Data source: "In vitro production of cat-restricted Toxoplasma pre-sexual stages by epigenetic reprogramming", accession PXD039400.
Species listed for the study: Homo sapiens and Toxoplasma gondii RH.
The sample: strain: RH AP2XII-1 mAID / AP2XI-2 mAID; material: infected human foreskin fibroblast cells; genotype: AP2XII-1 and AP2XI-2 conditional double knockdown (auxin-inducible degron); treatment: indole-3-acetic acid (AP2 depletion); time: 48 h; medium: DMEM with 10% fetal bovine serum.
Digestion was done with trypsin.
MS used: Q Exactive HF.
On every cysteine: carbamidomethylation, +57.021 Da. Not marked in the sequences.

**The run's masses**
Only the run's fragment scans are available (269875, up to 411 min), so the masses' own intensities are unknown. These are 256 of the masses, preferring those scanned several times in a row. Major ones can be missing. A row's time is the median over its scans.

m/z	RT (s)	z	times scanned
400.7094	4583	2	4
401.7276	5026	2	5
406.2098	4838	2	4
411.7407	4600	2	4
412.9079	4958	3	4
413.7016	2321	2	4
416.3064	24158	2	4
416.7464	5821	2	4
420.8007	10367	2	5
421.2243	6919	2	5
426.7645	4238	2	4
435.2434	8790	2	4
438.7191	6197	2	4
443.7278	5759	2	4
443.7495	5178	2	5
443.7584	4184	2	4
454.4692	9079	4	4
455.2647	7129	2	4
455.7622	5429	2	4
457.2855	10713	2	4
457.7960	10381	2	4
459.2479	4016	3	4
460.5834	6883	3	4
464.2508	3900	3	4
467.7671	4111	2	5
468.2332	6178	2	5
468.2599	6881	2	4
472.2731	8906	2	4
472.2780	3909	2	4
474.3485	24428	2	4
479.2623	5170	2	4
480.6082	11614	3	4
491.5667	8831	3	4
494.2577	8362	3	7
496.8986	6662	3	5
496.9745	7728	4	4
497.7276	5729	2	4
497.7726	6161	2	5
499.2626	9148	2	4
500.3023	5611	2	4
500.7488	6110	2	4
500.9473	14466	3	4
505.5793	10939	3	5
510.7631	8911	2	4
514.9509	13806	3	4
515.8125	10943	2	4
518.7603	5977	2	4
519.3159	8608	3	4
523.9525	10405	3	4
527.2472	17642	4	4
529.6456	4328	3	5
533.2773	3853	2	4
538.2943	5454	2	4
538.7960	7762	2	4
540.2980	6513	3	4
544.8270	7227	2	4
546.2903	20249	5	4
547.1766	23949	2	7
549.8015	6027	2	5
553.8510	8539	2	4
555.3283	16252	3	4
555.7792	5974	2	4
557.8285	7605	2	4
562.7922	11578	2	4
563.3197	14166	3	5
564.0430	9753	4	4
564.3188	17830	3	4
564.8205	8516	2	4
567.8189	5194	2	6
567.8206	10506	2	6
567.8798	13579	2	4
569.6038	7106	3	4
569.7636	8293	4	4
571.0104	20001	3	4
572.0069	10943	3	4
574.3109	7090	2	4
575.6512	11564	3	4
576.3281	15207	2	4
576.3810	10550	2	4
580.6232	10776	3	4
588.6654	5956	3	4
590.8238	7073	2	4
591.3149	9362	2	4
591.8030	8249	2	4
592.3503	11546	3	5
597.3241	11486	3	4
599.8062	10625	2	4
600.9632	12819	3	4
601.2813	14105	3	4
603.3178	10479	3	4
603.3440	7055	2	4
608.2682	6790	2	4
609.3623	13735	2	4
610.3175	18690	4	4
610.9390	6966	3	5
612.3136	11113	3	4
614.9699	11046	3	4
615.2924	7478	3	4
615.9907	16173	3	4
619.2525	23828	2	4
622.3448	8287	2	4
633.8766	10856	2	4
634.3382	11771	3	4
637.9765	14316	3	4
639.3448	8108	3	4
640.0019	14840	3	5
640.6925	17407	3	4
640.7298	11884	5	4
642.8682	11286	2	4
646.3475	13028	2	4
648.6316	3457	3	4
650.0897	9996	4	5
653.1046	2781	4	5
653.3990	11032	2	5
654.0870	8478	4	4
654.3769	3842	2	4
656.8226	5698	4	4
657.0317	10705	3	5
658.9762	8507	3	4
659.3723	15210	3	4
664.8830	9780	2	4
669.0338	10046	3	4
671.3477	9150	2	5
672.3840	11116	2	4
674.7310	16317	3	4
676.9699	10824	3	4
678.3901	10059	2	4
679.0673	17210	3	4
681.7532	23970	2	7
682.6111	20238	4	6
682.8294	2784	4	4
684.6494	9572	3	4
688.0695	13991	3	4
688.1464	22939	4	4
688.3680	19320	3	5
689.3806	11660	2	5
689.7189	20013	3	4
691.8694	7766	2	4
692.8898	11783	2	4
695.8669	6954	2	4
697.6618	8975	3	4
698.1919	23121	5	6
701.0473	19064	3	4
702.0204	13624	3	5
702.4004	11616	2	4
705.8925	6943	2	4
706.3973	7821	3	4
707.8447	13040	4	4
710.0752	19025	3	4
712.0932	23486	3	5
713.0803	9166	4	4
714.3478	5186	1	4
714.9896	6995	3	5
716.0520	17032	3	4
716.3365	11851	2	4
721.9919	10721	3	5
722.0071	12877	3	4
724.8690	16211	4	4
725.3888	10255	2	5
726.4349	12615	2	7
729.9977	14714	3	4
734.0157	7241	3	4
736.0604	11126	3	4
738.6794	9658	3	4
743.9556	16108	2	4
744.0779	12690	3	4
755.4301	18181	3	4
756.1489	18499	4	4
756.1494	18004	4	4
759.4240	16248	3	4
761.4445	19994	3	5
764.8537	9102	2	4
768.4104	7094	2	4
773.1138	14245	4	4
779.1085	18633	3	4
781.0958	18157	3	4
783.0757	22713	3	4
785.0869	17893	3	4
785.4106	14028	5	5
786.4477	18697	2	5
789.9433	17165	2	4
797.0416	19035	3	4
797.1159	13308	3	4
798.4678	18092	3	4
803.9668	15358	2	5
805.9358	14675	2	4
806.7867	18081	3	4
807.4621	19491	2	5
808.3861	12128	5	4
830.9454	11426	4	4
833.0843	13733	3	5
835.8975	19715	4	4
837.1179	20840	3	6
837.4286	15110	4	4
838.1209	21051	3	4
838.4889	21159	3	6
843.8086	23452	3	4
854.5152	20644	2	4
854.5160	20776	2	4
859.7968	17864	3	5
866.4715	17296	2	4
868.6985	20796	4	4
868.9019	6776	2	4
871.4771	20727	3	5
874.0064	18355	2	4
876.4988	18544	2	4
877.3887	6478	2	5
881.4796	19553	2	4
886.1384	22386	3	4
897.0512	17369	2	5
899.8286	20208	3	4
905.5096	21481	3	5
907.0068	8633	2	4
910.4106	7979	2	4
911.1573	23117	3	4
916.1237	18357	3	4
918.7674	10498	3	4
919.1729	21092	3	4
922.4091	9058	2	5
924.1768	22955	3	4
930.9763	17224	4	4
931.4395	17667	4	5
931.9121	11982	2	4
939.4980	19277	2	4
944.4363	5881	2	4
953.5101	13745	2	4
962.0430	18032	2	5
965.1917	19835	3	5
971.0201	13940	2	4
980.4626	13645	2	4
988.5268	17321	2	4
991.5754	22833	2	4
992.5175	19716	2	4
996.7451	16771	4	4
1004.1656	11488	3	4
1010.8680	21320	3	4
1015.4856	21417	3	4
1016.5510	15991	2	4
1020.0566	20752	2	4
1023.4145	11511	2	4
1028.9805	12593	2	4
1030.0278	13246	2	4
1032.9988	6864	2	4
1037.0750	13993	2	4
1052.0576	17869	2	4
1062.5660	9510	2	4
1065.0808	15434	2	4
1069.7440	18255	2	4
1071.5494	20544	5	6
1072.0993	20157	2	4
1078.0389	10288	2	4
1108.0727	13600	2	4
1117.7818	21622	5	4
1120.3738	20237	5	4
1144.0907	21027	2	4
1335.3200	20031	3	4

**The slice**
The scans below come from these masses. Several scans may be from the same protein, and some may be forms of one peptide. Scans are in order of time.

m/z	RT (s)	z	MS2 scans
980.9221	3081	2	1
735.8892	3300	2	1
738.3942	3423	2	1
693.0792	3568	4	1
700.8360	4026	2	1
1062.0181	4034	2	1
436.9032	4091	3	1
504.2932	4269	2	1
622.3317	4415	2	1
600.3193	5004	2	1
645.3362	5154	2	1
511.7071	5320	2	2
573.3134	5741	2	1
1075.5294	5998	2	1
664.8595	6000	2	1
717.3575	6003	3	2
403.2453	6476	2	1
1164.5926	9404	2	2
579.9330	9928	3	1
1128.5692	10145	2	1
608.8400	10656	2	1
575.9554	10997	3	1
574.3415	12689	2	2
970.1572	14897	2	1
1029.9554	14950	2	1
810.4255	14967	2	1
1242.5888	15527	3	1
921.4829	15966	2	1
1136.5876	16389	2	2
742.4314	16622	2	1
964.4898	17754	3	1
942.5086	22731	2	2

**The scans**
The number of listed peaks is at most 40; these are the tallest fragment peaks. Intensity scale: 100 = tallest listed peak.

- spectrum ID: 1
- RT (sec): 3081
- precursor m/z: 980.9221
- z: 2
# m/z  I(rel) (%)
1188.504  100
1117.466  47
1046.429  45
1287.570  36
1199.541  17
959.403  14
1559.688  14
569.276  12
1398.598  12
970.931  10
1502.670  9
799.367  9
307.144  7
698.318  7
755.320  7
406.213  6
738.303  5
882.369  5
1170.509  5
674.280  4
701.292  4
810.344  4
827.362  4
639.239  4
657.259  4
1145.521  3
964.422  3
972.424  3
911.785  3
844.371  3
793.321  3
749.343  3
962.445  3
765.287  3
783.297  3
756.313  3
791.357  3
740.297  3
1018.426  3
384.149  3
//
Peak identities: 307.14 (y2 +CK), 406.21 (y3 +V), 569.28 (y4 +Y), 698.32 (y5 +E), 799.37 (y6 +T), 959.40 (y7 +C), 1046.43 (y8 +S), 1117.47 (y9 +A), 1188.50 (y10 +A), 1287.57 (y11 +V), 1502.67 (y13 +SQ), 1559.69 (y14 +G), 674.28 (b7), 844.37 (b9 +VA), 1398.60 (y12-NH3), 384.15 (b4-H2O), 756.31 (b8-NH3), 827.36 (b9-NH3)
Peptide: ANSEGSQVAASCTEYVCK
Conf.: 99%
Protein: Myosin F (TGRH88_065010, A0A7J6JWW4, Toxoplasma gondii)

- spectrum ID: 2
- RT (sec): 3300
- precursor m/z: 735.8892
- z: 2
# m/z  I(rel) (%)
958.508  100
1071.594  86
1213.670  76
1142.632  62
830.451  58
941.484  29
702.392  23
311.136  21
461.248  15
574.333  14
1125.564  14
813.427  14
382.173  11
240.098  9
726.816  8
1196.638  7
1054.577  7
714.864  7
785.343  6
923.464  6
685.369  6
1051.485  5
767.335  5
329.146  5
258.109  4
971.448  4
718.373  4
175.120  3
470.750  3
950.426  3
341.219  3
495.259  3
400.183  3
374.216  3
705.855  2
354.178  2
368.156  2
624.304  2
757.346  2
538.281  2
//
Peak identities: 175.12 (y1 +R), 374.22 (y3 +QA), 461.25 (y4 +S), 574.33 (y5 +L), 702.39 (y6 +Q), 830.45 (y7 +Q), 958.51 (y8 +Q), 1071.59 (y9 +L), 1142.63 (y10 +A), 1213.67 (y11 +A), 258.11 (b2 +EQ), 329.15 (b3 +A), 400.18 (b4 +A), 685.37 (y6-NH3), 813.43 (y7-NH3), 941.48 (y8-NH3), 470.75 (y8-H2O++), 1054.58 (y9-NH3), 1196.64 (y11-NH3), 240.10 (b2-H2O), 311.14 (b3-H2O), 382.17 (b4-H2O), 495.26 (b5-H2O), 624.30 (b6-NH3)
Peptide: EQAALQQQLSQAR
Conf.: 99%
Protein: Uncharacterized protein (BN1205_057920, B9QJ77, Toxoplasma gondii)

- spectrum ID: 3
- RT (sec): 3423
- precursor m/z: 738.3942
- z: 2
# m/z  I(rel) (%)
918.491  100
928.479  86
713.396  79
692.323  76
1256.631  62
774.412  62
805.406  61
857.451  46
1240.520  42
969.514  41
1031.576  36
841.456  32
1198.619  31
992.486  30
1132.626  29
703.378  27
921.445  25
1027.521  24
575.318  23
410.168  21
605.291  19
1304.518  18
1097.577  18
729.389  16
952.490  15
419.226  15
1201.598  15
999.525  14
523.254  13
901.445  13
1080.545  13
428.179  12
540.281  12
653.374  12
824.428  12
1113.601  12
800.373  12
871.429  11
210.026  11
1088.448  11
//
Peak identities: 419.23 (y5), 605.29 (y7 +GE), 692.32 (y8 +S), 805.41 (y9 +I), 918.49 (y10 +L), 1031.58 (y11 +I), 1132.63 (y12 +T), 1201.60 (b12), 428.18 (b4-NH3), 540.28 (b5-H2O), 729.39 (precursor-H2O++)
Peptide: QSQTILISGESGAGK
Conf.: 99%
Protein: Myosin F (TGRH88_065010, A0A7J6JWW4, Toxoplasma gondii)

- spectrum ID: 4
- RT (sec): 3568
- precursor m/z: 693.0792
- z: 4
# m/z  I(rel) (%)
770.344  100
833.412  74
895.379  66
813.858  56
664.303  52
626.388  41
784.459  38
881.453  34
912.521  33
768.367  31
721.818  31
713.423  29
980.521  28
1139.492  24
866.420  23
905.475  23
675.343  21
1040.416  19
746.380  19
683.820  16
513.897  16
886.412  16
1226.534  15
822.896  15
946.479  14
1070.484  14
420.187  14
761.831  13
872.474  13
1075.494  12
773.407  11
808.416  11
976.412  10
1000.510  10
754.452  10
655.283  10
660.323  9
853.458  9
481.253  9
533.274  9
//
Peak identities: 664.30 (y11++), 721.82 (y12++ +D), 770.34 (y13++ +P), 513.90 (y13+++), 813.86 (y14++ +S), 768.37 (b6), 881.45 (b7 +L), 980.52 (b8 +V), 761.83 (y13-NH3++), 853.46 (a7), 655.28 (int PQHYE)
Peptide: LPQHYELVYSPDSQEGHEREEAR
Conf.: 90%
Protein: Myosin F (TGRH88_065010, A0A7J6JWW4, Toxoplasma gondii)

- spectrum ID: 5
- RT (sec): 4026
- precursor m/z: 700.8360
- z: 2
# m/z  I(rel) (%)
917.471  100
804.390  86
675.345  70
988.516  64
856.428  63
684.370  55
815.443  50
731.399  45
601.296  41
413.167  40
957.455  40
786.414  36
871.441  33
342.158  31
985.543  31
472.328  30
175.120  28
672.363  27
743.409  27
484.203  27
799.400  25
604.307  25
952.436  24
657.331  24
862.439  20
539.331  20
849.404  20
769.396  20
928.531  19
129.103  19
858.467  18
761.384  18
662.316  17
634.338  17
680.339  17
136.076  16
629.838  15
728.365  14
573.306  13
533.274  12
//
Peak identities: 175.12 (y1 +R), 533.27 (y4 +ETQ), 604.31 (y5 +A), 675.35 (y6 +A), 804.39 (y7 +E), 917.47 (y8 +L), 988.52 (y9 +A), 413.17 (b4), 484.20 (b5 +A), 657.33 (y6-H2O)
Peptide: (-17.03)-QTEAALEAAETQR
Conf.: 99%
Protein: Uncharacterized protein (BN1205_057920, B9QJ77, Toxoplasma gondii)

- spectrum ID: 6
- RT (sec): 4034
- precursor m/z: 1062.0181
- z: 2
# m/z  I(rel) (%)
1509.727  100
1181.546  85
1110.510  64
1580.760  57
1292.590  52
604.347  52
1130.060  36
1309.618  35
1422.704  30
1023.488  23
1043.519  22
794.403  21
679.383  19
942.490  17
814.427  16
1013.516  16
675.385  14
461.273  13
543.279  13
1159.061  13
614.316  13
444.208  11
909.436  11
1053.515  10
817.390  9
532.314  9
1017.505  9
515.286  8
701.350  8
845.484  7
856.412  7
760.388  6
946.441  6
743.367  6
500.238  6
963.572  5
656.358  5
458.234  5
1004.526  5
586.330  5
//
Peak identities: 461.27 (y4), 532.31 (y5 +A), 679.38 (y6 +F), 794.40 (y7 +D), 909.44 (y8 +D), 1023.49 (y9 +N), 1110.51 (y10 +S), 1181.55 (y11 +A), 1309.62 (y12 +Q), 1422.70 (y13 +L), 1509.73 (y14 +S), 1580.76 (y15 +A), 444.21 (b4), 543.28 (b5 +V), 614.32 (b6 +A), 701.35 (b7 +S), 814.43 (b8 +L), 942.49 (b9 +Q), 1013.52 (b10 +A), 515.29 (y5-NH3), 1292.59 (y12-NH3), 1017.51 (y19-H2O++), 1053.52 (precursor-NH3++)
Peptide: AKEDVASLQASNDDFASQVK
Conf.: 99%
Protein: Myosin F (TGRH88_065010, A0A7J6JWW4, Toxoplasma gondii)

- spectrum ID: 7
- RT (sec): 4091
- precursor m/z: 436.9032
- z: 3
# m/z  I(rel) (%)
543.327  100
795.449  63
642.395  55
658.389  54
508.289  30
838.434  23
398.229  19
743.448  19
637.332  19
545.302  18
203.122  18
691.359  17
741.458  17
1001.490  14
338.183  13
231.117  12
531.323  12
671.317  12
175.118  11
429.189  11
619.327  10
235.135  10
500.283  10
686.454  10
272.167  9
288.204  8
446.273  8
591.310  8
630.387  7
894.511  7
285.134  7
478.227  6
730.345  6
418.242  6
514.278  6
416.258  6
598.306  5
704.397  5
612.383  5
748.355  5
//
Peak identities: 175.12 (y1 +R), 288.20 (y2 +L), 416.26 (y3 +Q), 545.30 (y4 +E), 658.39 (y5 +L), 795.45 (y6 +H), 398.23 (y6++), 894.51 (y7 +V), 598.31 (y10++ +GDE)
Peptide: LGDEVHLEQLR
Conf.: 99%
Protein: Myosin F (TGRH88_065010, A0A7J6JWW4, Toxoplasma gondii)
Apparently also in the isolation window: MVVPSALR, 2+, precursor 436.76. Ions: 231.12 (b2), 446.27 (y4), 543.33 (y5), 642.40 (y6), 741.46 (y7)

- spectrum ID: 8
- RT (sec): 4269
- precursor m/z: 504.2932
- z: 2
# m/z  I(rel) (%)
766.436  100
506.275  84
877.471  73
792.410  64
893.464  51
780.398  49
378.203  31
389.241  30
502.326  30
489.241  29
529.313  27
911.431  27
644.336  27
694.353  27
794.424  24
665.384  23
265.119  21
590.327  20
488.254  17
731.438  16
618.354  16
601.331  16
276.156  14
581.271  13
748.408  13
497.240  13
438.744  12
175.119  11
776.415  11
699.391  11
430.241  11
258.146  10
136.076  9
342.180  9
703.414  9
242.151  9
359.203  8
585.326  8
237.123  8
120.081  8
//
Peak identities: 276.16 (y2 +EK), 389.24 (y3 +L), 502.33 (y4 +L), 665.38 (y5 +Y), 766.44 (y6 +T), 242.15 (b2 +IQ), 258.15 (y2-H2O), 877.47 (y7-NH3), 438.74 (y7-H2O++), 488.25 (b4-H2O), 489.24 (b4-NH3), 601.33 (b5-H2O), 378.20 (int TYL), 136.08 (immonium Y)
Peptide: IQTYLLEK
Conf.: 99%
Protein: Myosin F (TGRH88_065010, A0A7J6JWW4, Toxoplasma gondii)
Apparently also in the isolation window: ITFDVAPSR, 2+, precursor 503.27. Ions: 175.12 (y1), 359.20 (y3), 430.24 (y4), 529.31 (y5), 644.34 (y6)

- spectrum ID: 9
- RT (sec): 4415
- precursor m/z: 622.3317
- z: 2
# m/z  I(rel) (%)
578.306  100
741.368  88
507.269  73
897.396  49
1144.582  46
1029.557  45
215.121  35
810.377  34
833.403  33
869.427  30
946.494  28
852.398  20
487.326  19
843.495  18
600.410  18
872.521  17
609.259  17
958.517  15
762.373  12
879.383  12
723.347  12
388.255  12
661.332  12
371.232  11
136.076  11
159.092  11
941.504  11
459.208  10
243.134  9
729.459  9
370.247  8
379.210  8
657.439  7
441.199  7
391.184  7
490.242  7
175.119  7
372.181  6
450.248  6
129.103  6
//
Peak identities: 388.26 (y3 +QLK), 487.33 (y4 +V), 600.41 (y5 +L), 729.46 (y6 +E), 843.50 (y7 +N), 958.52 (y8 +D), 1029.56 (y9 +A), 1144.58 (y10 +D), 129.10 (y1-H2O), 370.25 (y3-H2O), 371.23 (y3-NH3), 941.50 (y8-NH3)
Peptide: VDADNELVQLK
Conf.: 99%
Protein: Myosin F (TGRH88_065010, A0A7J6JWW4, Toxoplasma gondii)

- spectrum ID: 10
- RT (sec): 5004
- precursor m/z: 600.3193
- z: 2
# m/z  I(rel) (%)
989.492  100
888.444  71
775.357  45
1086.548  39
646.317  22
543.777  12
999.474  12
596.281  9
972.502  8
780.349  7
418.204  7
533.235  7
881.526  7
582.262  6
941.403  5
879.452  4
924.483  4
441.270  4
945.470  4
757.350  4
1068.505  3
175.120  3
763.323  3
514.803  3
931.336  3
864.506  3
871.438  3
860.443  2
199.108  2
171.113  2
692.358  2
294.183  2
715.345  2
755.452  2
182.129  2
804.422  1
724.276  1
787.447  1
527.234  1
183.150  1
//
Peak identities: 175.12 (y1 +R), 418.20 (y3 +NE), 533.24 (y4 +D), 646.32 (y5 +L), 775.36 (y6 +E), 888.44 (y7 +L), 989.49 (y8 +T), 1086.55 (y9 +P), 543.78 (y9++), 757.35 (y6-H2O), 294.18 (b3-H2O), 879.45 (b8-NH3), 183.15 (a2), 171.11 (int PT-CO), 199.11 (int PT)
Peptide: IPTLELDNER
Conf.: 99%
Protein: Uncharacterized protein (BN1205_057920, B9QJ77, Toxoplasma gondii)

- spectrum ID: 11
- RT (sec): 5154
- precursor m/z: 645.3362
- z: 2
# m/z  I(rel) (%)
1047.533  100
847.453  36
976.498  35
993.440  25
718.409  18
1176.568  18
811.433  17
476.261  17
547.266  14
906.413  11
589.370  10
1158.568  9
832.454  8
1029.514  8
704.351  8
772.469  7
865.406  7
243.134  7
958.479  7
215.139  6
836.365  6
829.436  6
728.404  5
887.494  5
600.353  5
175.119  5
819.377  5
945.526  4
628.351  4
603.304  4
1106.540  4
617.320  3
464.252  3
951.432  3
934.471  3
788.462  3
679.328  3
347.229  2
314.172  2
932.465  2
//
Peak identities: 175.12 (y1 +R), 589.37 (y5), 718.41 (y6 +E), 847.45 (y7 +E), 976.50 (y8 +E), 1047.53 (y9 +A), 1176.57 (y10 +E), 243.13 (b2 +LE), 314.17 (b3 +A), 829.44 (y7-H2O), 958.48 (y8-H2O), 1029.51 (y9-H2O), 1158.57 (y10-H2O), 215.14 (a2)
Peptide: LEAEEELSTLR
Conf.: 99%
Protein: Uncharacterized protein (BN1205_057920, B9QJ77, Toxoplasma gondii)

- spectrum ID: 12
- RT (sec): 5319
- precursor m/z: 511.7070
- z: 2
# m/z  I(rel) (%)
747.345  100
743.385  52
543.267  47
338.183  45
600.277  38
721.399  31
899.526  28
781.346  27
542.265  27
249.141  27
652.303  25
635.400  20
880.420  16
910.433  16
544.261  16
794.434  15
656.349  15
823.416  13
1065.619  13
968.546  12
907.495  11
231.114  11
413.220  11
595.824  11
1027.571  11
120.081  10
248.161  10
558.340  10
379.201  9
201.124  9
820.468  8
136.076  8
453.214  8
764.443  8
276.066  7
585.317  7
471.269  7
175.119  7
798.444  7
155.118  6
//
Peak identities: 175.12 (y1 +R), 338.18 (y2 +Y), 453.21 (y3 +D), 600.28 (y4 +F), 747.35 (y5 +F), 276.07 (b2 +DC), 120.08 (immonium F), 136.08 (immonium Y)
Peptide: DCFFDYR
Conf.: 99%
Protein: Myosin F (TGRH88_065010, A0A7J6JWW4, Toxoplasma gondii)
Apparently also in the isolation window: LSVYAALQR, 2+, precursor 510.80. Ions: 201.12 (b2), 558.34 (y5), 721.40 (y6), 820.47 (y7), 907.50 (y8)

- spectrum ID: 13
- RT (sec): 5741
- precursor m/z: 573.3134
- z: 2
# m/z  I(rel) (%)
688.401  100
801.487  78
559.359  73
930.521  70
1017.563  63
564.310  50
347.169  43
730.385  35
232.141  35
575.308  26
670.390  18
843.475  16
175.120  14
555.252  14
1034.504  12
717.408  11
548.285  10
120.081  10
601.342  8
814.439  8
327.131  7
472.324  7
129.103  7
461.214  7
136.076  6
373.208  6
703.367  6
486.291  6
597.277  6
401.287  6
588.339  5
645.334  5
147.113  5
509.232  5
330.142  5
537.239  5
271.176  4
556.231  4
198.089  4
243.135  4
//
Peak identities: 175.12 (y1 +R), 401.29 (y3 +LL), 472.32 (y4 +A), 559.36 (y5 +S), 688.40 (y6 +E), 801.49 (y7 +L), 930.52 (y8 +E), 1017.56 (y9 +S), 271.18 (y2-NH3), 670.39 (y6-H2O), 198.09 (b2-H2O), 327.13 (b3-H2O), 564.31 (precursor-H2O++), 243.14 (int EL)
Peptide: QSELESALLR
Conf.: 99%
Protein: Uncharacterized protein (BN1205_057920, B9QJ77, Toxoplasma gondii)

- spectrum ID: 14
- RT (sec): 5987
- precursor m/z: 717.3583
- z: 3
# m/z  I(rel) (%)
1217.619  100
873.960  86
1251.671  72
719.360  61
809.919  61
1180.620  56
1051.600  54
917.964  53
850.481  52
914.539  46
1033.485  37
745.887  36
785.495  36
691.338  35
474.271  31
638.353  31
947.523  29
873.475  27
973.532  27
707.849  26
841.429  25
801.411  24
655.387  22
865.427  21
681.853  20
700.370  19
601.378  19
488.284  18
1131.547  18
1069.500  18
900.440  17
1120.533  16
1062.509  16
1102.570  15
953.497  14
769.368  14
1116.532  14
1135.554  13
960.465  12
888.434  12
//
Peak identities: 488.28 (y4), 601.38 (y5 +I), 785.50 (y7 +AL), 914.54 (y8 +E), 1051.60 (y9 +H), 1180.62 (y10 +E), 1251.67 (y11 +A), 917.96 (y16++), 681.85 (y12-NH3++), 745.89 (y13-NH3++), 809.92 (y14-NH3++), 873.96 (y15-NH3++)
Peptide: DAEAQQQQAEHEALIAELR
Conf.: 90%
Protein: Myosin F (TGRH88_065010, A0A7J6JWW4, Toxoplasma gondii)

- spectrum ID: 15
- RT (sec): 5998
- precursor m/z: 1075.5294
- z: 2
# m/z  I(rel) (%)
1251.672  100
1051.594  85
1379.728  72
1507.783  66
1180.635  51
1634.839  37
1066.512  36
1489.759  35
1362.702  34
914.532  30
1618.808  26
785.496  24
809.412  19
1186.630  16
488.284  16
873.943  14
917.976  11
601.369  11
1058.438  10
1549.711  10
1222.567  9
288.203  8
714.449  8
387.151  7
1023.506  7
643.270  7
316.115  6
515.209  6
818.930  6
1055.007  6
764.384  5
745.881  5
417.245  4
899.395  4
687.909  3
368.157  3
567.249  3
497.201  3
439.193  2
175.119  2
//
Same neutral mass as scan 14, in a different charge state and at about the same time. Recurring here: that scan's y4, y5, y7, y8, y9, y10, y11 and y16++.
Peak identities: 175.12 (y1 +R), 288.20 (y2 +L), 417.25 (y3 +E), 488.28 (y4 +A), 601.37 (y5 +I), 714.45 (y6 +L), 785.50 (y7 +A), 914.53 (y8 +E), 1051.59 (y9 +H), 1180.64 (y10 +E), 1251.67 (y11 +A), 1379.73 (y12 +Q), 1507.78 (y13 +Q), 917.98 (y16++ +AQQ), 316.12 (b3 +DAE), 387.15 (b4 +A), 515.21 (b5 +Q), 643.27 (b6 +Q), 899.40 (b8 +QQ), 1362.70 (y12-NH3), 745.88 (y13-NH3++), 1618.81 (y14-NH3), 873.94 (y15-NH3++), 497.20 (b5-H2O)
Peptide: DAEAQQQQAEHEALIAELR
Conf.: 99%
Protein: Myosin F (TGRH88_065010, A0A7J6JWW4, Toxoplasma gondii)

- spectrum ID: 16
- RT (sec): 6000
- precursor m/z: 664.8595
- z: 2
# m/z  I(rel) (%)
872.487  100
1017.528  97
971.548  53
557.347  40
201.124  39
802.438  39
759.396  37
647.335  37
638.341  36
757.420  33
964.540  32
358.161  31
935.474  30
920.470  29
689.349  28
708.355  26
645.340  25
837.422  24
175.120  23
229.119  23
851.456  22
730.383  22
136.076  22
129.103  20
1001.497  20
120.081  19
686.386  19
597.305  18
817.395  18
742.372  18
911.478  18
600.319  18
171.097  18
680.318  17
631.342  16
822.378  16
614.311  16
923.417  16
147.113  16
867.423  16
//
Peak identities: 147.11 (y1 +K), 631.34 (y5), 759.40 (y6 +Q), 872.49 (y7 +L), 971.55 (y8 +V), 229.12 (b2 +DL), 358.16 (b3 +E), 129.10 (y1-H2O), 614.31 (y5-NH3), 742.37 (y6-NH3), 201.12 (a2)
Peptide: DLEVLQDQLQK
Conf.: 99%
Protein: Uncharacterized protein (BN1205_057920, B9QJ77, Toxoplasma gondii)

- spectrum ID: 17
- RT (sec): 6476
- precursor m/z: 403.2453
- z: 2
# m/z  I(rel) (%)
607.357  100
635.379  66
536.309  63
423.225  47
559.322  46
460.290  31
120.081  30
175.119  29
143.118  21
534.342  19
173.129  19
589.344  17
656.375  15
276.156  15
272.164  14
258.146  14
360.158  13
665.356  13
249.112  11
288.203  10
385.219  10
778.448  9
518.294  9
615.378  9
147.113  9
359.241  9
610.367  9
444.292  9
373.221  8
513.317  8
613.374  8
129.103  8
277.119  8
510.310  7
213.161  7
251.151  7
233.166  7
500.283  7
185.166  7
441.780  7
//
Peak identities: 147.11 (y1 +K), 276.16 (y2 +E), 423.23 (y3 +F), 536.31 (y4 +L), 635.38 (y5 +V), 129.10 (y1-H2O), 258.15 (y2-H2O), 518.29 (y4-H2O), 143.12 (a2), 120.08 (immonium F)
Peptide: GLVLFEK
Conf.: 99%
Protein: peptidylprolyl isomerase (BN1205_103280, A0A0F7UYT1, Toxoplasma gondii)

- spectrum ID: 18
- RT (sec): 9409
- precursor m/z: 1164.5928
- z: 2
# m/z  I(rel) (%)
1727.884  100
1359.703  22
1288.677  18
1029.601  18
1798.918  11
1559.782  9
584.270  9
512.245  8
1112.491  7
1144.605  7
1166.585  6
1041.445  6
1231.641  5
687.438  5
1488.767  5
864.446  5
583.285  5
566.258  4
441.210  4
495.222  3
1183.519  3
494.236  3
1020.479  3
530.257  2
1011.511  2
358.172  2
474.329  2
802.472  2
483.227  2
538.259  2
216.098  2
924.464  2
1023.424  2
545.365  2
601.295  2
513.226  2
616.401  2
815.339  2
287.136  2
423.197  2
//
Peak identities: 474.33 (y4), 545.37 (y5 +A), 616.40 (y6 +A), 687.44 (y7 +A), 802.47 (y8 +D), 1029.60 (y11 +GGL), 1144.61 (y12 +D), 1231.64 (y13 +S), 1288.68 (y14 +G), 1359.70 (y15 +A), 1488.77 (y16 +E), 1559.78 (y17 +A), 1727.88 (y19 +PA), 864.45 (y19++), 1798.92 (y20 +A), 216.10 (b2 +NT), 287.14 (b3 +A), 358.17 (b4 +A), 530.26 (b6 +TA), 601.30 (b7 +A), 441.21 (b5-H2O), 512.25 (b6-H2O), 513.23 (b6-NH3), 583.29 (b7-H2O), 584.27 (b7-NH3)
Peptide: NTAATAAPAAEAGSDGGLDAAATLLK
Conf.: 99%
Protein: Uncharacterized protein (BN1205_057920, B9QJ77, Toxoplasma gondii)

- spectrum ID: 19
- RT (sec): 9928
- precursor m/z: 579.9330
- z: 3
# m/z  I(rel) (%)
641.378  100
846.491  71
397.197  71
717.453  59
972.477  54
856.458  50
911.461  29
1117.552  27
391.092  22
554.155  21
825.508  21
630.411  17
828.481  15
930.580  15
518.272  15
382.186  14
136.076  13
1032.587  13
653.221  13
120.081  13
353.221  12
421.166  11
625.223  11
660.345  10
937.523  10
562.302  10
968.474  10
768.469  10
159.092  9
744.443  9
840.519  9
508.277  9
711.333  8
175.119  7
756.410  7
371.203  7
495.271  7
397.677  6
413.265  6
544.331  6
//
Peak identities: 544.33 (y4), 641.38 (y5 +P), 756.41 (y6 +D), 972.48 (y8 +DT), 554.16 (b4), 653.22 (b5 +V), 382.19 (int PFH), 391.09 (int CDD), 495.27 (int PFHL), 120.08 (immonium F), 136.08 (immonium Y)
Peptide: YCDDVLDTDPFHLK
Conf.: 90%
Protein: peptidylprolyl isomerase (BN1205_103280, A0A0F7UYT1, Toxoplasma gondii)

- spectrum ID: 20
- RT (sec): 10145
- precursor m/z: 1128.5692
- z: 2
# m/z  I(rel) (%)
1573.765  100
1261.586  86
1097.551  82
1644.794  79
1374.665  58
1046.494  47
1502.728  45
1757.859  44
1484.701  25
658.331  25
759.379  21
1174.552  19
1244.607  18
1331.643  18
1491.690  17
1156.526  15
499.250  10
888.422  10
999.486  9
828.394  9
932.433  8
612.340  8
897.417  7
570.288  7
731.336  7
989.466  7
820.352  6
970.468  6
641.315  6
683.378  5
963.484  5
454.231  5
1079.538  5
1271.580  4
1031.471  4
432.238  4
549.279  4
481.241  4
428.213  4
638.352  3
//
Peak identities: 432.24 (y3 +AWR), 658.33 (y5 +PE), 759.38 (y6 +T), 888.42 (y7 +E), 989.47 (y8 +T), 1046.49 (y9 +G), 1174.55 (y10 +Q), 1261.59 (y11 +S), 1374.67 (y12 +L), 1502.73 (y13 +Q), 1573.77 (y14 +A), 1644.79 (y15 +A), 1757.86 (y16 +L), 428.21 (b5), 499.25 (b6 +A), 612.34 (b7 +L), 683.38 (b8 +A), 641.32 (y5-NH3), 1156.53 (y10-H2O), 1484.70 (y13-H2O), 481.24 (b6-H2O)
Peptide: ALADGALAAQLSQGTETPEAWR
Conf.: 99%
Protein: Myosin F (TGRH88_065010, A0A7J6JWW4, Toxoplasma gondii)

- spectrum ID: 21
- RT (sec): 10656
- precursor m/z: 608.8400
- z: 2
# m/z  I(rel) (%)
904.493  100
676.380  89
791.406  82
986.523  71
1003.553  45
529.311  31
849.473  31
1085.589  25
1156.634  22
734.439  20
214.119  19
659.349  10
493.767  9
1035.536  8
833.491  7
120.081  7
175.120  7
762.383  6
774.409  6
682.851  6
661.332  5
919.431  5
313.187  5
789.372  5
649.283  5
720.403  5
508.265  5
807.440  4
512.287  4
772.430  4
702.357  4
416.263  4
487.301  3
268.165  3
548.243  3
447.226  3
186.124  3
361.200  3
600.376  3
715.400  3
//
Peak identities: 175.12 (y1 +R), 529.31 (y5), 676.38 (y6 +F), 791.41 (y7 +D), 904.49 (y8 +L), 1003.55 (y9 +V), 214.12 (b2 +VN), 313.19 (b3 +V), 512.29 (y5-NH3), 659.35 (y6-NH3), 493.77 (y9-NH3++), 186.12 (a2), 268.17 (int PGL), 120.08 (immonium F)
Peptide: VNVLDFPGLSR
Conf.: 99%
Protein: Myosin F (TGRH88_065010, A0A7J6JWW4, Toxoplasma gondii)
Apparently also in the isolation window: SCSSSCAVHDLIFWR, 3+, precursor 608.95. Ions: 361.20 (y2), 508.27 (y3), 734.44 (y5), 986.52 (y7), 1085.59 (y8), 1156.63 (y9)

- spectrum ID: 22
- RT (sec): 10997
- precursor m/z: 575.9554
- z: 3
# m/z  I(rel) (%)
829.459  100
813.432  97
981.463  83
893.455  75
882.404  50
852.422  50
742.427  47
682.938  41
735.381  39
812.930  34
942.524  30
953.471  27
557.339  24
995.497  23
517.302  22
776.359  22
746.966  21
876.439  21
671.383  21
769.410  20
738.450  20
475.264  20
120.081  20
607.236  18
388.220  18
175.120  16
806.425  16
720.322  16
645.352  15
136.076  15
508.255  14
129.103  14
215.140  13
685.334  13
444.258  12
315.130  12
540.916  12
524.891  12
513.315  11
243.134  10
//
Peak identities: 175.12 (y1 +R), 508.26 (y4 +M(+15.99)SV), 735.38 (y6 +NL), 806.43 (y7 +A), 893.46 (y8 +S), 315.13 (b3 +NEA), 607.24 (b5 +YE), 720.32 (b6 +I), 444.26 (y4-CH4SO), 557.34 (y5-CH4SO), 671.38 (y6-CH4SO), 742.43 (y7-CH4SO), 829.46 (y8-CH4SO), 136.08 (immonium Y)
Peptide: NEAYEILSANLM(+15.99)SVR
Conf.: 99%
Protein: Myosin F (TGRH88_065010, A0A7J6JWW4, Toxoplasma gondii)

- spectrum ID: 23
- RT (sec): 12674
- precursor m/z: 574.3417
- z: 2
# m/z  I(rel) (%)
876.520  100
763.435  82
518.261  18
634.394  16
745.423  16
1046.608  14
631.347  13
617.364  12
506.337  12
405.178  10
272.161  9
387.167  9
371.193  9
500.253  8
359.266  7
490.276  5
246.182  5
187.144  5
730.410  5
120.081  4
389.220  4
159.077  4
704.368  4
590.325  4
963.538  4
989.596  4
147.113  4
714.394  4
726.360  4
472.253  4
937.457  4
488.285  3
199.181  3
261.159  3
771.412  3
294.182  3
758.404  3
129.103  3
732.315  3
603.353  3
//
Peak identities: 147.11 (y1 +K), 246.18 (y2 +V), 359.27 (y3 +L), 506.34 (y4 +F), 634.39 (y5 +Q), 763.44 (y6 +E), 876.52 (y7 +L), 989.60 (y8 +L), 159.08 (b2 +TG), 272.16 (b3 +L), 129.10 (y1-H2O), 617.36 (y5-NH3), 745.42 (y6-H2O), 771.41 (b7-H2O), 261.16 (int FL), 371.19 (int LEQ), 387.17 (int EQF-H2O), 389.22 (int QFL), 405.18 (int EQF), 488.29 (int QFLV), 518.26 (int LEQF), 120.08 (immonium F)
Peptide: TGLLEQFLVK
Conf.: 99%
Protein: Myosin F (TGRH88_065010, A0A7J6JWW4, Toxoplasma gondii)

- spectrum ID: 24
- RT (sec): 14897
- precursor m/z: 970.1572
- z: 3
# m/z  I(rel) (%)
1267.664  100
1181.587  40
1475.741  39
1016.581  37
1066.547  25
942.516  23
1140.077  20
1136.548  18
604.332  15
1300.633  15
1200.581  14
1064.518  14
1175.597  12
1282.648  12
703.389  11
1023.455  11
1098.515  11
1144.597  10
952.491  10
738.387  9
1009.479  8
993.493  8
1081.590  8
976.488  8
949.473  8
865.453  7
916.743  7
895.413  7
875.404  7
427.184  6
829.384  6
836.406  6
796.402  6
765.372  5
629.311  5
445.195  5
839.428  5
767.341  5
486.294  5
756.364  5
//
Peak identities: 604.33 (y5), 703.39 (y6 +V), 942.52 (y9 +PAA), 1267.66 (y12 +PNN), 1475.74 (y14 +AH), 738.39 (y14++), 952.49 (y18++), 1066.55 (y20++ +VE), 1140.08 (y21++ +M(+15.99)), 1175.60 (y22++ +A), 445.20 (b4), 629.31 (b6 +LA), 875.40 (b8 +M(+15.99)V), 427.18 (b4-H2O), 1023.46 (b19-NH3++)
Peptide: LEDSLAM(+15.99)VESLLDAHPNNPAAVSLEQK picked at isotope +1
Conf.: 90%
Protein: peptidylprolyl isomerase (BN1205_103280, A0A0F7UYT1, Toxoplasma gondii)

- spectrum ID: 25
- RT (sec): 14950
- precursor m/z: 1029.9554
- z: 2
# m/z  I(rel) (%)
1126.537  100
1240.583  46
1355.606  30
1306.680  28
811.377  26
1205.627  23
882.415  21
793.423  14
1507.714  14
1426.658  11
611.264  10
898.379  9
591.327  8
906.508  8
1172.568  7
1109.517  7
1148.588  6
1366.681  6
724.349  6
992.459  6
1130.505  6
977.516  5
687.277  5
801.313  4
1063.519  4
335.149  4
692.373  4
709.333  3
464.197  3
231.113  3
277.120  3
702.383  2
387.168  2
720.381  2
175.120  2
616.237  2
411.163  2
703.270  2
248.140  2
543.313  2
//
Peak identities: 175.12 (y1 +R), 335.15 (y2 +C), 464.20 (y3 +E), 611.26 (y4 +F), 724.35 (y5 +L), 811.38 (y6 +S), 882.42 (y7 +A), 1126.54 (y9 +PF), 1240.58 (y10 +N), 1355.61 (y11 +D), 1426.66 (y12 +A), 1109.52 (y9-NH3), 387.17 (b3-H2O), 616.24 (b6-NH3), 687.28 (b7-NH3), 801.31 (b8-H2O), 248.14 (a2), 277.12 (int FE)
Peptide: QFEGGNADNPFASLFECR
Conf.: 99%
Protein: peptidylprolyl isomerase (BN1205_103280, A0A0F7UYT1, Toxoplasma gondii)

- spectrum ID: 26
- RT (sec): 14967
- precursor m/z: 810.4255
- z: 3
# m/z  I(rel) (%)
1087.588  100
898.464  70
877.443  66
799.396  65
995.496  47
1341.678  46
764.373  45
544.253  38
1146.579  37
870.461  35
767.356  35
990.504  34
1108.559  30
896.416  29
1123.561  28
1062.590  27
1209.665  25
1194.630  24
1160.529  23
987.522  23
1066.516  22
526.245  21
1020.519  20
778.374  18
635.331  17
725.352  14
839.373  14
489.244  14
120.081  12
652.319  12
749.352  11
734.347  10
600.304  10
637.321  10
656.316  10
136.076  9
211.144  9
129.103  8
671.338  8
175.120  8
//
Peak identities: 175.12 (y1 +R), 635.33 (y6), 764.37 (y7 +E), 877.44 (y8 +L), 1087.59 (y10 +PL), 600.30 (b5), 671.34 (b6 +A), 799.40 (b7 +Q), 898.46 (b8 +V), 1341.68 (b12), 870.46 (y16-H2O++), 1020.52 (y19-NH3++), 1123.56 (b10-NH3), 211.14 (int PL), 120.08 (immonium F)
Peptide: RSQVEAQVLESNPLLEAFGNAR picked at isotope +1
Conf.: 90%
Protein: Myosin F (TGRH88_065010, A0A7J6JWW4, Toxoplasma gondii)

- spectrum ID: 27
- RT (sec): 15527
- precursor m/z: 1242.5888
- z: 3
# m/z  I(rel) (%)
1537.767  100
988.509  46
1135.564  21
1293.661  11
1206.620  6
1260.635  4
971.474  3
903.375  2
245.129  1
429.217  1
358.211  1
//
Peak identities: 988.51 (y10), 1135.56 (y11 +F), 1206.62 (y12 +A), 1293.66 (y13 +S), 1537.77 (y15 +PF), 971.47 (y10-NH3), 245.13 (int PF), 358.21 (int PFL), 429.22 (int PSPF)
Peptide: EASSPGTSPQASSSGASASPSPFLPFSAFPSSSVADAVR
Conf.: 60%
Protein: peptidylprolyl isomerase (BN1205_103280, A0A0F7UYT1, Toxoplasma gondii), if the peptide is right

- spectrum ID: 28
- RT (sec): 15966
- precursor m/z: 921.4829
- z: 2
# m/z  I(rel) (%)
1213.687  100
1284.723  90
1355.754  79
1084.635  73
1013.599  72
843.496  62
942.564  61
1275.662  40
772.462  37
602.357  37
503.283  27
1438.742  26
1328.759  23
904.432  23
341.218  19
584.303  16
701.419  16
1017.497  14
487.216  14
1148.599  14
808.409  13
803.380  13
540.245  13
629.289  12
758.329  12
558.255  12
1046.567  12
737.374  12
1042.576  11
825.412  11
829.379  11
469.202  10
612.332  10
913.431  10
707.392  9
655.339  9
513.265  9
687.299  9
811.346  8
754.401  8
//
Peak identities: 503.28 (y4), 602.36 (y5 +V), 701.42 (y6 +V), 772.46 (y7 +A), 843.50 (y8 +A), 942.56 (y9 +V), 1013.60 (y10 +A), 1084.64 (y11 +A), 1213.69 (y12 +E), 1284.72 (y13 +A), 1355.75 (y14 +A), 487.22 (b5), 558.26 (b6 +A), 629.29 (b7 +A), 758.33 (b8 +E), 829.38 (b9 +A), 469.20 (b5-H2O), 540.25 (b6-H2O), 811.35 (b9-H2O), 341.22 (int VAAV)
Peptide: AASQEAAEAAVAAVVENLK
Conf.: 99%
Protein: Uncharacterized protein (BN1205_057920, B9QJ77, Toxoplasma gondii)

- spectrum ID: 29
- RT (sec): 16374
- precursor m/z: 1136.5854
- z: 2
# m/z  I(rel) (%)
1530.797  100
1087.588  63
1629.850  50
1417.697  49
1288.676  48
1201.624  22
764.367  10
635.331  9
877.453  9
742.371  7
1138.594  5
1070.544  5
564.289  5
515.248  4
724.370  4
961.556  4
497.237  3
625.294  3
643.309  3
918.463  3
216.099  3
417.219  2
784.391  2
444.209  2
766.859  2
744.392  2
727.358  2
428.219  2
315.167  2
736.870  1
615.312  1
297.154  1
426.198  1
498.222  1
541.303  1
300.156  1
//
Peak identities: 417.22 (y4), 564.29 (y5 +F), 635.33 (y6 +A), 764.37 (y7 +E), 877.45 (y8 +L), 1087.59 (y10 +PL), 1201.62 (y11 +N), 1288.68 (y12 +S), 1417.70 (y13 +E), 1530.80 (y14 +L), 1629.85 (y15 +V), 216.10 (b2 +SQ), 315.17 (b3 +V), 444.21 (b4 +E), 515.25 (b5 +A), 643.31 (b6 +Q), 742.37 (b7 +V), 1070.54 (y10-NH3), 297.15 (b3-H2O), 426.20 (b4-H2O), 497.24 (b5-H2O), 498.22 (b5-NH3), 625.29 (b6-H2O), 724.37 (b7-H2O), 615.31 (a6), 300.16 (int VEA)
Peptide: SQVEAQVLESNPLLEAFGNAR
Conf.: 99%
Protein: Myosin F (TGRH88_065010, A0A7J6JWW4, Toxoplasma gondii)

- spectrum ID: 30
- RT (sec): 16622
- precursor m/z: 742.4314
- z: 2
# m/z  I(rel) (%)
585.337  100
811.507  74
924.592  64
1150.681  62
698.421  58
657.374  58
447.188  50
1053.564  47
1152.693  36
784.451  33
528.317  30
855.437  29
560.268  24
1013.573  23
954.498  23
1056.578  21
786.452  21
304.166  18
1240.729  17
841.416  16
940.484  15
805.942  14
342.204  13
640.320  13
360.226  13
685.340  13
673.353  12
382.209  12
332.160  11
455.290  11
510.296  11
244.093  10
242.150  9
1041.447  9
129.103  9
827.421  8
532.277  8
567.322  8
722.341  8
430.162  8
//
Peak identities: 360.23 (y4), 528.32 (y6 +PA), 585.34 (y7 +G), 698.42 (y8 +L), 811.51 (y9 +L), 924.59 (y10 +L), 1152.69 (y12 +DL), 332.16 (b2 +W(+31.99)I), 447.19 (b3 +D), 560.27 (b4 +L), 673.35 (b5 +L), 786.45 (b6 +L), 129.10 (y1-H2O), 304.17 (a2), 532.28 (a4), 342.20 (int IDL), 382.21 (int PAGVG), 455.29 (int IDLL)
Peptide: W(+31.99)IDLLLLGPAGVGK
Conf.: 90%
Protein: Myosin F (TGRH88_065010, A0A7J6JWW4, Toxoplasma gondii)

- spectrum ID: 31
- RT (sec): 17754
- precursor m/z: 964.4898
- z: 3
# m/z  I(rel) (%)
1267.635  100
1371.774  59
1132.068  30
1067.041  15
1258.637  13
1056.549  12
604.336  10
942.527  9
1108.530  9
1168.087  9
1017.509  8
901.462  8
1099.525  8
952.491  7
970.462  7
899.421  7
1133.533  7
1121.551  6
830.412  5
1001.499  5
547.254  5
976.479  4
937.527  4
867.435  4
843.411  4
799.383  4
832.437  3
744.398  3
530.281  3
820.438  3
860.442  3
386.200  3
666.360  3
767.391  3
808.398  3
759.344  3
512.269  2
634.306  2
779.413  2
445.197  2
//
Peak identities: 604.34 (y5), 942.53 (y9), 1056.55 (y10 +N), 952.49 (y18++), 1132.07 (y21++ +MVE), 1267.64 (y24++ +SLA), 445.20 (b4), 386.20 (y3-H2O), 1258.64 (y24-H2O++), 970.46 (b9-H2O)
Peptide: LEDSLAMVESLLDAHPNNPAAVSLEQK
Conf.: 90%
Protein: peptidylprolyl isomerase (BN1205_103280, A0A0F7UYT1, Toxoplasma gondii)

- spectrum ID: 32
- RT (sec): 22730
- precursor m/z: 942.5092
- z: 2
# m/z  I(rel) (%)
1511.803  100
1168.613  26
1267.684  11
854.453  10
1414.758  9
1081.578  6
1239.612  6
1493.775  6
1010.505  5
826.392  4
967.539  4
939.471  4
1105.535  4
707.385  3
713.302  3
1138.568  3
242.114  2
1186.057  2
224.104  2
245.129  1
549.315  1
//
Peak identities: 549.32 (y4), 707.39 (y6 +SA), 854.45 (y7 +F), 967.54 (y8 +L), 1081.58 (y9 +N), 1168.61 (y10 +S), 1267.68 (y11 +V), 1414.76 (y12 +F), 1511.80 (y13 +P), 242.11 (b3-H2O), 245.13 (int PF)
Peptide: ASTIPFVSNLFSAFLNR
Conf.: 99%
Protein: Myosin F (TGRH88_065010, A0A7J6JWW4, Toxoplasma gondii)

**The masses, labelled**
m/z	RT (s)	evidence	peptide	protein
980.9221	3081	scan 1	ANSEGSQVAASCTEYVCK	Myosin F (A0A7J6JWW4)
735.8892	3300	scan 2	EQAALQQQLSQAR	Uncharacterized protein (B9QJ77)
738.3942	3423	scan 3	QSQTILISGESGAGK	Myosin F (A0A7J6JWW4)
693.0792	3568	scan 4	LPQHYELVYSPDSQEGHEREEAR	Myosin F (A0A7J6JWW4)
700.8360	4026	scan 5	(-17.03)-QTEAALEAAETQR	Uncharacterized protein (B9QJ77)
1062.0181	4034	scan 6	AKEDVASLQASNDDFASQVK	Myosin F (A0A7J6JWW4)
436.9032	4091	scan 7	LGDEVHLEQLR	Myosin F (A0A7J6JWW4)
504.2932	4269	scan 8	IQTYLLEK	Myosin F (A0A7J6JWW4)
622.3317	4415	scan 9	VDADNELVQLK	Myosin F (A0A7J6JWW4)
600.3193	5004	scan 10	IPTLELDNER	Uncharacterized protein (B9QJ77)
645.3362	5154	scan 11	LEAEEELSTLR	Uncharacterized protein (B9QJ77)
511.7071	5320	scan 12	DCFFDYR	Myosin F (A0A7J6JWW4)
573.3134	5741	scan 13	QSELESALLR	Uncharacterized protein (B9QJ77)
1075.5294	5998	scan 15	DAEAQQQQAEHEALIAELR	Myosin F (A0A7J6JWW4)
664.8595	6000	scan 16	DLEVLQDQLQK	Uncharacterized protein (B9QJ77)
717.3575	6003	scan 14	DAEAQQQQAEHEALIAELR	Myosin F (A0A7J6JWW4)
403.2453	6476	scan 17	GLVLFEK	peptidylprolyl isomerase (A0A0F7UYT1)
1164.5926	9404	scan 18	NTAATAAPAAEAGSDGGLDAAATLLK	Uncharacterized protein (B9QJ77)
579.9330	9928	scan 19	YCDDVLDTDPFHLK	peptidylprolyl isomerase (A0A0F7UYT1)
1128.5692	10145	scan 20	ALADGALAAQLSQGTETPEAWR	Myosin F (A0A7J6JWW4)
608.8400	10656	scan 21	VNVLDFPGLSR	Myosin F (A0A7J6JWW4)
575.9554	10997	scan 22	NEAYEILSANLM(+15.99)SVR	Myosin F (A0A7J6JWW4)
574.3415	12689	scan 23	TGLLEQFLVK	Myosin F (A0A7J6JWW4)
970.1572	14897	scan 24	LEDSLAM(+15.99)VESLLDAHPNNPAAVSLEQK picked at isotope +1	peptidylprolyl isomerase (A0A0F7UYT1)
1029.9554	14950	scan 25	QFEGGNADNPFASLFECR	peptidylprolyl isomerase (A0A0F7UYT1)
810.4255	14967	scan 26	RSQVEAQVLESNPLLEAFGNAR picked at isotope +1	Myosin F (A0A7J6JWW4)
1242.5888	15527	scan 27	EASSPGTSPQASSSGASASPSPFLPFSAFPSSSVADAVR (uncertain)	peptidylprolyl isomerase (A0A0F7UYT1), if the peptide is right
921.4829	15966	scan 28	AASQEAAEAAVAAVVENLK	Uncharacterized protein (B9QJ77)
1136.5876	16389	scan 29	SQVEAQVLESNPLLEAFGNAR	Myosin F (A0A7J6JWW4)
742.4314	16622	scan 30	W(+31.99)IDLLLLGPAGVGK	Myosin F (A0A7J6JWW4)
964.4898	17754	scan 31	LEDSLAMVESLLDAHPNNPAAVSLEQK	peptidylprolyl isomerase (A0A0F7UYT1)
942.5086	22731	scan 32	ASTIPFVSNLFSAFLNR	Myosin F (A0A7J6JWW4)

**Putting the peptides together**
- Scans 1, 3, 4, 6, 7, 8, 9, 12, 14, 15, 20, 21, 22, 23, 26, 29, 30 and 32: 17 peptides of Myosin F (TGRH88_065010, A0A7J6JWW4, Toxoplasma gondii). These scans cover residues 57-67, 194-208, 230-251, 289-296, 418-435, 664-680, 766-794, 835-849, 1050-1069, 1128-1146, 1251-1285 and 1299-1332 of its 1953 residues.
- Scans 2, 5, 10, 11, 13, 16, 18 and 28: 8 peptides of Uncharacterized protein (BN1205_057920, B9QJ77, Toxoplasma gondii). These scans cover residues 897-907, 1114-1132, 1203-1213, 1240-1265, 1337-1346, 1381-1393, 1457-1466 and 1488-1500 of its 2002 residues.
- Scans 17, 19, 24, 25 and 31: 4 peptides of peptidylprolyl isomerase (BN1205_103280, A0A0F7UYT1, Toxoplasma gondii). These scans cover residues 137-143, 204-217, 232-258 and 354-371 of its 552 residues. Scan 27 may belong here too.